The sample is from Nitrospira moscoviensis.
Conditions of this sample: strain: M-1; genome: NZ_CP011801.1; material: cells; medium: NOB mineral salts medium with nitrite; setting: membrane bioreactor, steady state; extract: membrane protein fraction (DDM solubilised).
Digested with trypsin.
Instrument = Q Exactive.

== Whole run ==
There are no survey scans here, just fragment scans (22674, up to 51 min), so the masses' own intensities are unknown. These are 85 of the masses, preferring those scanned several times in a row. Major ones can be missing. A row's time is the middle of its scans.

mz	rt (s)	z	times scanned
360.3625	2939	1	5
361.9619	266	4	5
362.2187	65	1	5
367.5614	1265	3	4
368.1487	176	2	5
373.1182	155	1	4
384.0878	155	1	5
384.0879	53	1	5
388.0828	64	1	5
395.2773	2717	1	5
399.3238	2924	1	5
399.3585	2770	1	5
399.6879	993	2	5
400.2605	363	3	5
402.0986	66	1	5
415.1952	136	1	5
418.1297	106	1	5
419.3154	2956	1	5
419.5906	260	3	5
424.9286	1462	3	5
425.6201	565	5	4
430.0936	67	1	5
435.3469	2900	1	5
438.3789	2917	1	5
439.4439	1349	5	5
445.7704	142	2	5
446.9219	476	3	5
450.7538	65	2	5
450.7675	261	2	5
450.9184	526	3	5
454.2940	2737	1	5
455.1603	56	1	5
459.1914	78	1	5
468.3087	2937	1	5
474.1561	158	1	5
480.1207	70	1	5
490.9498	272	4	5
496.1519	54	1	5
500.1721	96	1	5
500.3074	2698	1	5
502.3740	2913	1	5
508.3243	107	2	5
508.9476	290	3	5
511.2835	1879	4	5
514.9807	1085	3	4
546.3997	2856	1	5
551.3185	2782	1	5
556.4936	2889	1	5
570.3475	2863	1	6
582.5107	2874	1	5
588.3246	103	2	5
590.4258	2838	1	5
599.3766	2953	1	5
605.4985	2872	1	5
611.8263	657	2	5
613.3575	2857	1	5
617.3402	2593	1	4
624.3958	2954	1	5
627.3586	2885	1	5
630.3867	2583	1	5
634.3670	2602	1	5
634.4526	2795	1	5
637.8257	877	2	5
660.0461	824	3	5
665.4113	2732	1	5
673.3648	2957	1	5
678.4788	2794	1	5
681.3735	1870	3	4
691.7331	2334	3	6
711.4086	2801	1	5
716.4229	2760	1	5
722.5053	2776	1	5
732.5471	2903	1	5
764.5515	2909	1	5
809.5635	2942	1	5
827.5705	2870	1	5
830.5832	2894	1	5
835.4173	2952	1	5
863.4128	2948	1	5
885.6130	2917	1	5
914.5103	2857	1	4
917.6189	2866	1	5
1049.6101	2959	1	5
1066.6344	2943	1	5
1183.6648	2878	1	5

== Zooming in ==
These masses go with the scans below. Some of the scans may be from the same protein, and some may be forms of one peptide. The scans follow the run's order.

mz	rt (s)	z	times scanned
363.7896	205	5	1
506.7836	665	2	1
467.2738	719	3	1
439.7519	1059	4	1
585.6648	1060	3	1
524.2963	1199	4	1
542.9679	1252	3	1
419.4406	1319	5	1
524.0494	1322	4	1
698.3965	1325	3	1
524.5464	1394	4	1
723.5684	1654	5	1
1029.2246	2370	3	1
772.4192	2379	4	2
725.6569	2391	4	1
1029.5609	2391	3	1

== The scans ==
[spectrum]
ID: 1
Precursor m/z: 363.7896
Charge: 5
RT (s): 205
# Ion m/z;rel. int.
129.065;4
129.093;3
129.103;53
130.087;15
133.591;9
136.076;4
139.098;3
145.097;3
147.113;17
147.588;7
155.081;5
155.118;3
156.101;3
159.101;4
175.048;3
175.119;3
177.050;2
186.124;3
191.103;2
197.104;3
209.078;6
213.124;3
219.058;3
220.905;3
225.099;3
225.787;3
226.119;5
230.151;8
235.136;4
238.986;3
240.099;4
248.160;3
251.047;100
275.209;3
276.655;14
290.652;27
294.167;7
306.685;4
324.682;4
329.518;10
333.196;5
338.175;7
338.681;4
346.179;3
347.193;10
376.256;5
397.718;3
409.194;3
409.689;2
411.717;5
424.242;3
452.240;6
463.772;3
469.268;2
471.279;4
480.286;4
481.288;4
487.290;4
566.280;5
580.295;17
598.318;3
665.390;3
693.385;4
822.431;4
Suggested sequence: RHQSGHNVSHANNKTK [moderate, 75%]
Source protein: Large ribosomal subunit protein bL28 (rpmB, A0A0K2GBJ7), if the peptide is right
Marked peaks:
y1-18	129.103
y1	147.113
y1-17	130.087
y2-18	230.151
b2(2+)	147.588
b2	294.167
b5	566.280
y3	376.256
y2	248.160
b7(2+)	409.194
y7-18(2+)	397.718

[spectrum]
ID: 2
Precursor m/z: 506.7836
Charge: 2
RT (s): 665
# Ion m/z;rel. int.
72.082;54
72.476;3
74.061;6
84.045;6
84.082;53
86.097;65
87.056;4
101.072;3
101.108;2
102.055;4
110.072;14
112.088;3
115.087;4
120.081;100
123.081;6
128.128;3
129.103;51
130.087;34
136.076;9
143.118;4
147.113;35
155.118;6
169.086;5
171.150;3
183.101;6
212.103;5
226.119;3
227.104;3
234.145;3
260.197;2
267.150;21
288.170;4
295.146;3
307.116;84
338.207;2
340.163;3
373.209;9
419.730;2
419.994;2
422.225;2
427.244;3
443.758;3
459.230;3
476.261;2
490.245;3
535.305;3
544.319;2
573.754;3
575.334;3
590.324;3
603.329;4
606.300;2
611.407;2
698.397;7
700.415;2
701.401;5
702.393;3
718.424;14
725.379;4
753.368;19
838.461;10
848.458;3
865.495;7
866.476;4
Suggested sequence: FFSRTNIK [high, 90%]
Source protein: Outer membrane protein assembly factor BamE domain-containing protein (NITMOv2_0246, A0A0K2G6X8)
Marked peaks:
immonium F	120.081
immonium L/I	86.097
immonium K-17	84.082
y1-18	129.103
y1	147.113
y1-17	130.087
a2	267.150
b6	753.368
y6	718.424
y7	865.495
immonium T	74.061
y6-17	701.401
a6	725.379
immonium N	87.056
internal SRTN	459.230
immonium R-17	112.088
b2	295.146
y2	260.197
immonium K	101.108
y6-18	700.415

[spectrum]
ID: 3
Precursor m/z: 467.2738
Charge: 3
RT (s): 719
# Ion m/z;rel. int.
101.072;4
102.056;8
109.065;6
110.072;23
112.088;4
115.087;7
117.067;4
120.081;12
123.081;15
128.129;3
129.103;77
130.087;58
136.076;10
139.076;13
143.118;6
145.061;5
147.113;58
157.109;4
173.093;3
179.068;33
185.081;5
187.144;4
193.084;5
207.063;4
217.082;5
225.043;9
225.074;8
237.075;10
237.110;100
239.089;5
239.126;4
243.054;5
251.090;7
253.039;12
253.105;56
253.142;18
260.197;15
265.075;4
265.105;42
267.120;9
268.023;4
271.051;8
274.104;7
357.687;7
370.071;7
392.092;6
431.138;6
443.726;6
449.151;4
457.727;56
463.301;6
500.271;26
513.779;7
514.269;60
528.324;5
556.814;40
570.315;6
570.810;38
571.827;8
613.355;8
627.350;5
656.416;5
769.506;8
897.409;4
Suggested sequence: RSAQRDAELIIK [high, 90%]
Source protein: Putative Cell division protein DivIVA (NITMOv2_0633, A0A0K2G888)
Marked peaks:
y1-18	129.103
b9(2+)	514.269
y1-17	130.087
y1	147.113
b8(2+)	457.727
b10(2+)	570.810
y2	260.197
immonium E	102.056
y11-18(2+)	613.355
b6(2+)	357.687
b11(2+)	627.350
immonium Q	101.072
immonium R-17	112.088
y3(2+)	187.144

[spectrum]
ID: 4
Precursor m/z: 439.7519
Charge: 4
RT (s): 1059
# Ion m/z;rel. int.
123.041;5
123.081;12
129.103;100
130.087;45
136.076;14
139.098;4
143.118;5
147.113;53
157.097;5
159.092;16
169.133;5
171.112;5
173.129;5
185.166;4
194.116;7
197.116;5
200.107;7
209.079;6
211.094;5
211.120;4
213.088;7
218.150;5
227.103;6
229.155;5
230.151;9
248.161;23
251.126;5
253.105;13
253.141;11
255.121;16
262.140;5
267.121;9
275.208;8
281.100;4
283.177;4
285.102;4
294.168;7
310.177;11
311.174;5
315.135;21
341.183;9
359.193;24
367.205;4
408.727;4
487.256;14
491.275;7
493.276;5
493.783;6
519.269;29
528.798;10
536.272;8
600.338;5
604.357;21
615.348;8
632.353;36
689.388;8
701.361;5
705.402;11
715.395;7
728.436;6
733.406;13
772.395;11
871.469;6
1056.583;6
Suggested sequence: KGVSTRADVAAVLGAPDK with an M+1 precursor [high, 90%]
Source protein: Outer membrane protein assembly factor BamE domain-containing protein (NITMOv2_0246, A0A0K2G6X8)
Marked peaks:
y1-18	129.103
y1	147.113
y1-17	130.087
y3	359.193
y5	487.256
b11(2+)	528.798
y3-18	341.183
b11	1056.583
b10(2+)	493.276
y6	600.338
y2	262.140

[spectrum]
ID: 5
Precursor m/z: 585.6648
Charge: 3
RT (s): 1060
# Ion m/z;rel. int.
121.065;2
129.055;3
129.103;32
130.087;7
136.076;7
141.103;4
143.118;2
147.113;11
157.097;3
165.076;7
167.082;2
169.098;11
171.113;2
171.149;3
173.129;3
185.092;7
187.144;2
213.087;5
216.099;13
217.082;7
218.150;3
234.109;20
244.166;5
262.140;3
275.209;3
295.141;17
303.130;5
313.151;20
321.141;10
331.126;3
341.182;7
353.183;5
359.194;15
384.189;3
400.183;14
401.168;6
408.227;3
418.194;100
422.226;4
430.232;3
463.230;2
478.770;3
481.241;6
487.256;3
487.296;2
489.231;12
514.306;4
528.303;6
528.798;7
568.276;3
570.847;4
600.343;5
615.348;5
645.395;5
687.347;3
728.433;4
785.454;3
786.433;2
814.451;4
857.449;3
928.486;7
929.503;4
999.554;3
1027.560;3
Suggested sequence: KGVSTRADVAAVLGAPDK [high, 90%]
Source protein: Outer membrane protein assembly factor BamE domain-containing protein (NITMOv2_0246, A0A0K2G6X8)
Marked peaks:
y1-18	129.103
y3	359.194
y1	147.113
b2-17	169.098
y3-18	341.182
y1-17	130.087
b11(2+)	528.798
y11(2+)	528.303
y6	600.343
y5	487.256
y4	430.232
y16(2+)	785.454
y2	262.140
b8(2+)	408.227

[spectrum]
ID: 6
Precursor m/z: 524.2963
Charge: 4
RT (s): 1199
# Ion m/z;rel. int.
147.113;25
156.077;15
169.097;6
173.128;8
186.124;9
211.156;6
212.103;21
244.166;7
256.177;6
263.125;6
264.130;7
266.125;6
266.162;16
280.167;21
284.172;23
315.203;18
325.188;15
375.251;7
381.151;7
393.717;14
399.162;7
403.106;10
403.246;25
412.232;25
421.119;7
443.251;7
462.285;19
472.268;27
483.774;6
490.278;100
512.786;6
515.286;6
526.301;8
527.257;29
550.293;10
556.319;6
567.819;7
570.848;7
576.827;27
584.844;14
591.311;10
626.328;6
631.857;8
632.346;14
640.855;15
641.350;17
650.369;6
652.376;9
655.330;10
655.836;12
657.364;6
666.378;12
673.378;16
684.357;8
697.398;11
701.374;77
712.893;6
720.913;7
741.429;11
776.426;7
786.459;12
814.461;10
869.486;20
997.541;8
Suggested sequence: RVFSPNLQTVRAVVN(deam)GAHK [very high, 99%]
Source protein: Large ribosomal subunit protein bL28 (rpmB, A0A0K2GBJ7)
Marked peaks:
b4	490.278
b6	701.374
y5	527.257
y11(2+)	576.827
b4-18	472.268
y4	412.232
b3	403.246
y1	147.113
y2	284.172
internal PN	212.103
a4	462.285
a6	673.378
y2-18	266.162
internal PNL	325.188
y12(2+)	640.855
y12-17(2+)	632.346
a7	786.459
y13(2+)	697.398
b7	814.461
y12-18(2+)	631.857
y10(2+)	526.301
internal N(deam)GAH	381.151
y11-18(2+)	567.819
y5(2+)	264.130
a3	375.251
y6	626.328
b2	256.177
internal GAH	266.125

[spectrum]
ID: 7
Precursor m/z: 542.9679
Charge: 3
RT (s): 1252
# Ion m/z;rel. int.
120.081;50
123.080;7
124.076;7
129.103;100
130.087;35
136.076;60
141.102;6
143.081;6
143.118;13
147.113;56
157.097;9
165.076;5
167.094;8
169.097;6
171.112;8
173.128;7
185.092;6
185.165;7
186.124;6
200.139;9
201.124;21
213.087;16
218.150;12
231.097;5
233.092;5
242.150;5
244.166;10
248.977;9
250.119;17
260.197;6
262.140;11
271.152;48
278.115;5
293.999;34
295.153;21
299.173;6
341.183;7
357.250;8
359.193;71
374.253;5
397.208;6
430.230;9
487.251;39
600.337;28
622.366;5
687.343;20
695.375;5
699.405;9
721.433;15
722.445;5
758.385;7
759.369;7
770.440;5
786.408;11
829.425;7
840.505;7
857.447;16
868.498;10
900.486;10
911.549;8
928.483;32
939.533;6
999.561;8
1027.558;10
Compared with scan 5, this peptide measures about 128.09 Da lighter. Shared peaks include that scan's y1, y2, y3, y4, y5 and y6.
Suggested sequence: GVSTRADVAAVLGAPDK [very high, 99%]
Source protein: Outer membrane protein assembly factor BamE domain-containing protein (NITMOv2_0246, A0A0K2G6X8)
Marked peaks:
a2	129.103
y3	359.193
y1	147.113
y5	487.251
y1-17	130.087
b10	928.483
y6	600.337
b7	687.343
internal PD	213.087
b9	857.447
internal VA-28	143.118
b8	786.408
y2	262.140
a10	900.486
b11	1027.558
y7	699.405
y4	430.230
b2	157.097
a11	999.561
internal VA	171.112
y3-18	341.183
internal PD-28	185.092
internal AA	143.081
internal AP-28	141.102
internal AP	169.097
y8	770.440
internal VAA	242.150

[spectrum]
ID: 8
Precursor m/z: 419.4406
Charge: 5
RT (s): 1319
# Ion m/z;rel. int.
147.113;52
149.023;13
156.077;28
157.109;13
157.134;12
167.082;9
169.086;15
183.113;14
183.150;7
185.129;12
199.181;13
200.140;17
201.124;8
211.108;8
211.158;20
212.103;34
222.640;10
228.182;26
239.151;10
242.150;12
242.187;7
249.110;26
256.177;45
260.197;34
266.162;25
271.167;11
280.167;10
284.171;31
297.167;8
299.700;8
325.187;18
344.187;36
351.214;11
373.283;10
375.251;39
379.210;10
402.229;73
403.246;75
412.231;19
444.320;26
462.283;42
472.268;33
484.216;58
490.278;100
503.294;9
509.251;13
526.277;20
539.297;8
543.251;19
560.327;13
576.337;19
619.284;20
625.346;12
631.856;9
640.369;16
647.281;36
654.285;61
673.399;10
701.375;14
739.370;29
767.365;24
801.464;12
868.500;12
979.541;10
Compared with scan 6, the neutral mass is about 0.99 Da lighter. Recurring here: that scan's b2, b3, b4, b6, y1, y2 and y4. Shifted by that mass, divided by the ion's charge: that scan's y5 to 526.277, y6 to 625.346, y11(2+) to 576.337, y12(2+) to 640.369.
Suggested sequence: RVFSPNLQTVRAVVNGAHK [very high, 99%]
Source protein: Large ribosomal subunit protein bL28 (rpmB, A0A0K2GBJ7)
Marked peaks:
b4	490.278
b3	403.246
y1	147.113
b2	256.177
a4	462.283
a3	375.251
b4-18	472.268
y2	284.171
a2	228.182
y2-18	266.162
y5	526.277
y11(2+)	576.337
y4	412.231
internal PNL	325.187
y12(2+)	640.369
b6	701.375
y5-17	509.251
y6	625.346
b2-17	239.151
y12-17(2+)	631.856

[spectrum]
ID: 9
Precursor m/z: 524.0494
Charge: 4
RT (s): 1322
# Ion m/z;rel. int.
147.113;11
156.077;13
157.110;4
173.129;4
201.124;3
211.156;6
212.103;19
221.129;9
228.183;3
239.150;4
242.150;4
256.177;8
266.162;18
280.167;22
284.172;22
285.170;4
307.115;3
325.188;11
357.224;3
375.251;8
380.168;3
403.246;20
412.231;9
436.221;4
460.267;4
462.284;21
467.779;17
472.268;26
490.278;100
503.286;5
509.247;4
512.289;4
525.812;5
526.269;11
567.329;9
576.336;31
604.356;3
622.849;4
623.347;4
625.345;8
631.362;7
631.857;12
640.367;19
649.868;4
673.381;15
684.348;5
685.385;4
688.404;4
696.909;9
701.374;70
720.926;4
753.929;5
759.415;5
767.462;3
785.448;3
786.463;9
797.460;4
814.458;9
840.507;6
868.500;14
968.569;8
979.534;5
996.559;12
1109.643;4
The same neutral mass as scan 8, in a different charge state and at about the same time. The peaks in common include scan 8's b6, y1, y2, y4, y5, y6, y11(2+) and y12(2+).
Suggested sequence: RVFSPNLQTVRAVVNGAHK [very high, 99%]
Source protein: Large ribosomal subunit protein bL28 (rpmB, A0A0K2GBJ7)
Marked peaks:
b4	490.278
b6	701.374
y11(2+)	576.336
b4-18	472.268
y2	284.172
a4	462.284
b3	403.246
y12(2+)	640.367
internal PN	212.103
y2-18	266.162
a6	673.381
y12-17(2+)	631.857
y1	147.113
internal PNL	325.188
y5	526.269
y4	412.231
b7	814.458
y13(2+)	696.909
y11-18(2+)	567.329
a7	786.463
b2	256.177
a3	375.251
y6	625.345
y12-18(2+)	631.362
b6-17	684.348
y10(2+)	525.812
y14(2+)	753.929
internal LQ	242.150
internal TV-28	173.129
b11(2+)	649.868
b2-17	239.150
b12(2+)	685.385
y5-17	509.247
internal TVR	357.224
a2	228.183
internal TV	201.124
internal NGAH	380.168

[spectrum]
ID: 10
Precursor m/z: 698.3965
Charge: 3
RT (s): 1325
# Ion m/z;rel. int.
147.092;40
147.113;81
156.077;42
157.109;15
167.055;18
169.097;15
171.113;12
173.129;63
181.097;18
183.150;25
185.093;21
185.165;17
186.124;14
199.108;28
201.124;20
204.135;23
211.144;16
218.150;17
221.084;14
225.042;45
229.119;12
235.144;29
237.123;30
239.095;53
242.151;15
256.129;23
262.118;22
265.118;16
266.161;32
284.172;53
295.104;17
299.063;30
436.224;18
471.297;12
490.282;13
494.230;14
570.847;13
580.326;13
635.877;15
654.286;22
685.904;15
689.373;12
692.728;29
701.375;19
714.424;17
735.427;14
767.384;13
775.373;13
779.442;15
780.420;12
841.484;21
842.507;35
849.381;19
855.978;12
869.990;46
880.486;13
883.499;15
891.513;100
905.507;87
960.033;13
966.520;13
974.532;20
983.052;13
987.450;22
Same neutral mass as scan 9, in a different charge state and at about the same time. Recurring here: scan 9's b4, b6, y1 and y2.
Suggested sequence: RVFSPNLQTVRAVVNGAHK [high, 90%]
Source protein: Large ribosomal subunit protein bL28 (rpmB, A0A0K2GBJ7)
Marked peaks:
b17(2+)	905.507
y1	147.113
y2	284.172
b16(2+)	869.990
y2-18	266.161
prec-17(3+)	692.728
b15(2+)	841.484
b6	701.375
b4	490.282
y18-18(2+)	960.033

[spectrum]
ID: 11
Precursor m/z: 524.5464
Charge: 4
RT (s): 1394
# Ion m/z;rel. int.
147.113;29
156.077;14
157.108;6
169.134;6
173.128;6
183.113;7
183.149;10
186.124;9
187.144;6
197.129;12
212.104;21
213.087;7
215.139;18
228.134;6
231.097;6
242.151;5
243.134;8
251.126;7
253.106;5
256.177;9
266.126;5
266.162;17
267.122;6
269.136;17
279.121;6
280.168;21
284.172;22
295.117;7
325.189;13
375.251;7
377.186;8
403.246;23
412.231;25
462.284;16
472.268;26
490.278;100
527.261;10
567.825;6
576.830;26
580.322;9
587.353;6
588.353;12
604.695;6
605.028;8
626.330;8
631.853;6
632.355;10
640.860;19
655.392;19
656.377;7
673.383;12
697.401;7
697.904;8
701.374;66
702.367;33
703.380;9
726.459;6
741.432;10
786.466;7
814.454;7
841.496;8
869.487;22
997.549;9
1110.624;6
Suggested sequence: RVFSPNLQTVRAVVN(deam)GAHK with an M+1 precursor [high, 90%]
Source protein: Large ribosomal subunit protein bL28 (rpmB, A0A0K2GBJ7)
Marked peaks:
b4	490.278
b6	701.374
y1	147.113
y11(2+)	576.830
b4-18	472.268
y4	412.231
b3	403.246
y2	284.172
internal PN	212.104
y12(2+)	640.860
y2-18	266.162
a4	462.284
internal PNL	325.189
a6	673.383
y12-18(2+) isotope	632.355
y5	527.261
b2	256.177
y13(2+) isotope	697.904
y6	626.330
b7	814.454
y13(2+)	697.401
a7	786.466
a3	375.251
y12-18(2+)	631.853
y11-18(2+)	567.825
internal NL	228.134
internal GAH	266.126
internal LQ	242.151

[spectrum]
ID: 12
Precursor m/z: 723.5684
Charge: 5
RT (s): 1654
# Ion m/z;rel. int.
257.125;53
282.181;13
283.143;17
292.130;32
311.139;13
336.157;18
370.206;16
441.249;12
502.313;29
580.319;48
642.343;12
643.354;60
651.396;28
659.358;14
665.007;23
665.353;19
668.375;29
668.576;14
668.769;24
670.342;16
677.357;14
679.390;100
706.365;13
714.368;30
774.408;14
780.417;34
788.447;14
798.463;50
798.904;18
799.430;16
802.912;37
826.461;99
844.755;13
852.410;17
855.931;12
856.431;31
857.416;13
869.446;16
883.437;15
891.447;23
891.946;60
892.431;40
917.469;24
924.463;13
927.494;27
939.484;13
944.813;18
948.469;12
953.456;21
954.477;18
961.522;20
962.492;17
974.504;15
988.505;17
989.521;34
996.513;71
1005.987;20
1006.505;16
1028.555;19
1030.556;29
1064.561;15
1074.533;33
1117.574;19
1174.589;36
Suggested sequence: unidentified

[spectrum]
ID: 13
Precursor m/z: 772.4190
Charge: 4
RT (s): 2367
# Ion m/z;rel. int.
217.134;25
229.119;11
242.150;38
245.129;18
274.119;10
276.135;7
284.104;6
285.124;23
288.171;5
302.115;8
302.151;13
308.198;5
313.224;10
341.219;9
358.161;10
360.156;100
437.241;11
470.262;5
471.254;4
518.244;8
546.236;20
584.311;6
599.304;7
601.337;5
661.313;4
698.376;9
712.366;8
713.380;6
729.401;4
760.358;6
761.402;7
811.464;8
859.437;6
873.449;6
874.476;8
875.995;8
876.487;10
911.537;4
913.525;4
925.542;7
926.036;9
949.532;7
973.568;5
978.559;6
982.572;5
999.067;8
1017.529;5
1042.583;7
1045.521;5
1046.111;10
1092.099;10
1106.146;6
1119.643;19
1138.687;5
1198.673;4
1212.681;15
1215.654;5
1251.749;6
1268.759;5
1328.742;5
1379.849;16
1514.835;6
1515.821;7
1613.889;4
Suggested sequence: AGIVEEVLVGRKKPPLEFQFWPFDWP with an M+2 precursor [high, 90%]
Source protein: Outer membrane protein assembly factor BamE domain-containing protein (NITMOv2_0246, A0A0K2G6X8)
Marked peaks:
internal PFD	360.156
b3	242.150
y4-18	546.236
b20(2+)	1119.643
b13	1379.849
b21(2+)	1212.681
y2	302.151
internal PPLE	437.241
b19(2+)	1046.111
a4	313.224
internal VEE	358.161
b4	341.219
b7	698.376
b8	811.464
internal PPLEFQ	712.366
b6	599.304
b10-18	949.532
internal PPLEF	584.311
b12	1251.749
b18-17(2+)	973.568
internal PPL	308.198
b5	470.262

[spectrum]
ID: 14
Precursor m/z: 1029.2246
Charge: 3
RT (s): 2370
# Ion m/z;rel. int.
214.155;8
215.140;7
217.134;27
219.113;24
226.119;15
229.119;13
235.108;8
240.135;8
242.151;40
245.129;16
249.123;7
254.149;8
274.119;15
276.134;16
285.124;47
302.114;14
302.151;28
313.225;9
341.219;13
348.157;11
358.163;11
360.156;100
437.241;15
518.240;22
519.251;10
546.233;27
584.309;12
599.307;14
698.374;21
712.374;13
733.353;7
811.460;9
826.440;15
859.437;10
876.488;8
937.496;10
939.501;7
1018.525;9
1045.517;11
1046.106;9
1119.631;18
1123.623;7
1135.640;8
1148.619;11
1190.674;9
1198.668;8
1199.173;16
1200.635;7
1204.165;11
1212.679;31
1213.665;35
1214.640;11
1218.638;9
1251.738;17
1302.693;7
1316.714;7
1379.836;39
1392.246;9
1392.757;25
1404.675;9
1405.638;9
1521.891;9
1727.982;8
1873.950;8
Suggested sequence: AGIVEEVLVGRKKPPLEFQFWPFDWP with an M+1 precursor [high, 90%]
Source protein: Outer membrane protein assembly factor BamE domain-containing protein (NITMOv2_0246, A0A0K2G6X8)
Marked peaks:
internal PFD	360.156
b3	242.151
b13	1379.836
b21(2+)	1212.679
y2	302.151
y4-18	546.233
b24(2+) isotope	1392.757
b7	698.374
b20(2+)	1119.631
b12	1251.738
internal PPLE	437.241
b6	599.307
b4	341.219
internal PPLEF	584.309
internal VEE	358.163
b21-17(2+)	1204.165
b8	811.460
a4	313.225
b24(2+)	1392.246
b19(2+)	1046.106
a3	214.155

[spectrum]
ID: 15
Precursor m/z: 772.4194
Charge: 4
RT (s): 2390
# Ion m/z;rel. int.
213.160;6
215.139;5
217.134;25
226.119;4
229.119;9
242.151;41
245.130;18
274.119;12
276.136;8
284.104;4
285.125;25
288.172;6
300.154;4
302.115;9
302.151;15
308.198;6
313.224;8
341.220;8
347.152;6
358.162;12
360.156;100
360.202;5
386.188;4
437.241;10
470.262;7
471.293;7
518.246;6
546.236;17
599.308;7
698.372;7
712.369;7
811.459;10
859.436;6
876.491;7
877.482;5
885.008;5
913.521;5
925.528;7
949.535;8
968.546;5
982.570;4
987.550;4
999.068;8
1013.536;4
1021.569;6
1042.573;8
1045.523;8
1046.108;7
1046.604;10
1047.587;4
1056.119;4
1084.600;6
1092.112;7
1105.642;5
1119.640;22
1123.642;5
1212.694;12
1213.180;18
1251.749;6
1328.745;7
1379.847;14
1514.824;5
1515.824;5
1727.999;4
Suggested sequence: AGIVEEVLVGRKKPPLEFQFWPFDWP with an M+2 precursor [very high, 99%]
Source protein: Outer membrane protein assembly factor BamE domain-containing protein (NITMOv2_0246, A0A0K2G6X8)
Marked peaks:
internal PFD	360.156
b3	242.151
b20(2+)	1119.640
y4-18	546.236
y2	302.151
b13	1379.847
b21(2+)	1212.694
internal VEE	358.162
b8	811.459
b19(2+) isotope	1046.604
internal PPLE	437.241
a4	313.224
b4	341.220
b10-18	949.535
b19(2+)	1046.108
internal PPLEFQ	712.369
b6	599.308
b7	698.372
b5	470.262
b12	1251.749
internal PPL	308.198
b11-18	1105.642
b11	1123.642

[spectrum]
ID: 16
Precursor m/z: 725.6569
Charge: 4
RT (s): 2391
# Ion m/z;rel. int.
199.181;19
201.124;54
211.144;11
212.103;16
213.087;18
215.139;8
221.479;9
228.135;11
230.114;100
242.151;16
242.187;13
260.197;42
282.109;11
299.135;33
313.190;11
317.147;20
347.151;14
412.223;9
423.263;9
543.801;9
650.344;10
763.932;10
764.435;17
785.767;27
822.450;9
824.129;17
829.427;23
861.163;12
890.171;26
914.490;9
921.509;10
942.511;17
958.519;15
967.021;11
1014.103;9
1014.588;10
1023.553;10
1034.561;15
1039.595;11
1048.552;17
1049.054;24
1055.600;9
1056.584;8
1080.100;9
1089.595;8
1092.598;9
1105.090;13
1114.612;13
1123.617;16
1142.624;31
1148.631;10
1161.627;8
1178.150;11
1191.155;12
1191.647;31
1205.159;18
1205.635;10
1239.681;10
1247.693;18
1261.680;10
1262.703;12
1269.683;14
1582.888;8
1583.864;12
Suggested sequence: TQSLLPAERFLDLLVDRIGYSSYLK with an M+2 precursor [high, 90%]
Source protein: Uncharacterized protein (NITMOv2_4858, A0A0K2GJV9)
Marked peaks:
b2	230.114
y2	260.197
b3-18	299.135
b20-17(2+)	1142.624
y20(3+)	785.767
y23(3+)	890.171
b3	317.147
b2-17	213.087
y16-18(2+)	942.511
y13(2+) isotope	764.435
b2-18	212.103
y2-18	242.187
y22(3+)	861.163
y20(2+)	1178.150
b11-17	1239.681
y13(2+)	763.932
b4-18	412.223
y3	423.263
b8-18	822.450
y9(2+)	543.801

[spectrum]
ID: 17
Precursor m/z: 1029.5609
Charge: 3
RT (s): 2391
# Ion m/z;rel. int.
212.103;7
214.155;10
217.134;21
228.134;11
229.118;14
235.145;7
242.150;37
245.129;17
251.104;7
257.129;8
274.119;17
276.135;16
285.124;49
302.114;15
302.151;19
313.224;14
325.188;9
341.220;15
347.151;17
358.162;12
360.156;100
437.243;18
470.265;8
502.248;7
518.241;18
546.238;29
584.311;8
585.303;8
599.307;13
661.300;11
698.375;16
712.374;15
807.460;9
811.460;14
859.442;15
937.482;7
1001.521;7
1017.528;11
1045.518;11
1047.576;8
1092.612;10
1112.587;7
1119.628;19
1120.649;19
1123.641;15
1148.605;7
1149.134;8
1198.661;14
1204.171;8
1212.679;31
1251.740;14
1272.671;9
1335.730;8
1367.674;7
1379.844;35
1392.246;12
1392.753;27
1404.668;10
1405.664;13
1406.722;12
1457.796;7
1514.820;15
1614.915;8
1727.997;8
Suggested sequence: AGIVEEVLVGRKKPPLEFQFWPFDWP with an M+2 precursor [high, 90%]
Source protein: Outer membrane protein assembly factor BamE domain-containing protein (NITMOv2_0246, A0A0K2G6X8)
Marked peaks:
internal PFD	360.156
b3	242.150
b13	1379.844
b21(2+)	1212.679
y4-18	546.238
b24(2+) isotope	1392.753
y2	302.151
b20(2+)	1119.628
internal PPLE	437.243
b7	698.375
internal PPLEFQ	712.374
b4	341.220
b11	1123.641
b12	1251.740
b8	811.460
a4	313.224
b6	599.307
b24(2+)	1392.246
internal VEE	358.162
y5	661.300
a3	214.155
internal PPLEF	584.311
b5	470.265
b21-17(2+)	1204.171

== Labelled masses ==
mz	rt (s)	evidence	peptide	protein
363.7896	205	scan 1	RHQSGHNVSHANNKTK (uncertain)	rpmB, if the peptide is right
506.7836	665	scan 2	FFSRTNIK	Outer membrane protein assembly factor BamE domain-containing protein (A0A0K2G6X8)
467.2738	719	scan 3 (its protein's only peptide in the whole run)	RSAQRDAELIIK	Putative Cell division protein DivIVA (A0A0K2G888) (rests on one peptide)
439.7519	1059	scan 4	KGVSTRADVAAVLGAPDK with an M+1 precursor	Outer membrane protein assembly factor BamE domain-containing protein (A0A0K2G6X8)
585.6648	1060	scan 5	KGVSTRADVAAVLGAPDK	Outer membrane protein assembly factor BamE domain-containing protein (A0A0K2G6X8)
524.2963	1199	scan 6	RVFSPNLQTVRAVVN(deam)GAHK	rpmB
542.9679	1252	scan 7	GVSTRADVAAVLGAPDK	Outer membrane protein assembly factor BamE domain-containing protein (A0A0K2G6X8)
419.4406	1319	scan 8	RVFSPNLQTVRAVVNGAHK	rpmB
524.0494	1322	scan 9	RVFSPNLQTVRAVVNGAHK	rpmB
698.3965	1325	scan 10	RVFSPNLQTVRAVVNGAHK	rpmB
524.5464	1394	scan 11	RVFSPNLQTVRAVVN(deam)GAHK with an M+1 precursor	rpmB
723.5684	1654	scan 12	unassigned	-
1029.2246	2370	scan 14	AGIVEEVLVGRKKPPLEFQFWPFDWP with an M+1 precursor	Outer membrane protein assembly factor BamE domain-containing protein (A0A0K2G6X8)
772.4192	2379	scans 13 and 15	AGIVEEVLVGRKKPPLEFQFWPFDWP with an M+2 precursor	Outer membrane protein assembly factor BamE domain-containing protein (A0A0K2G6X8)
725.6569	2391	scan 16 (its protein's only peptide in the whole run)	TQSLLPAERFLDLLVDRIGYSSYLK with an M+2 precursor	Uncharacterized protein (A0A0K2GJV9) (rests on one peptide)
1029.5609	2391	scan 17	AGIVEEVLVGRKKPPLEFQFWPFDWP with an M+2 precursor	Outer membrane protein assembly factor BamE domain-containing protein (A0A0K2G6X8)

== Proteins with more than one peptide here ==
- Scans 2, 4, 5, 7, 13, 14, 15 and 17: 4 peptides of Outer membrane protein assembly factor BamE domain-containing protein (NITMOv2_0246, A0A0K2G6X8). These scans cover residues 41-58, 82-89 and 100-125 of its 125 residues.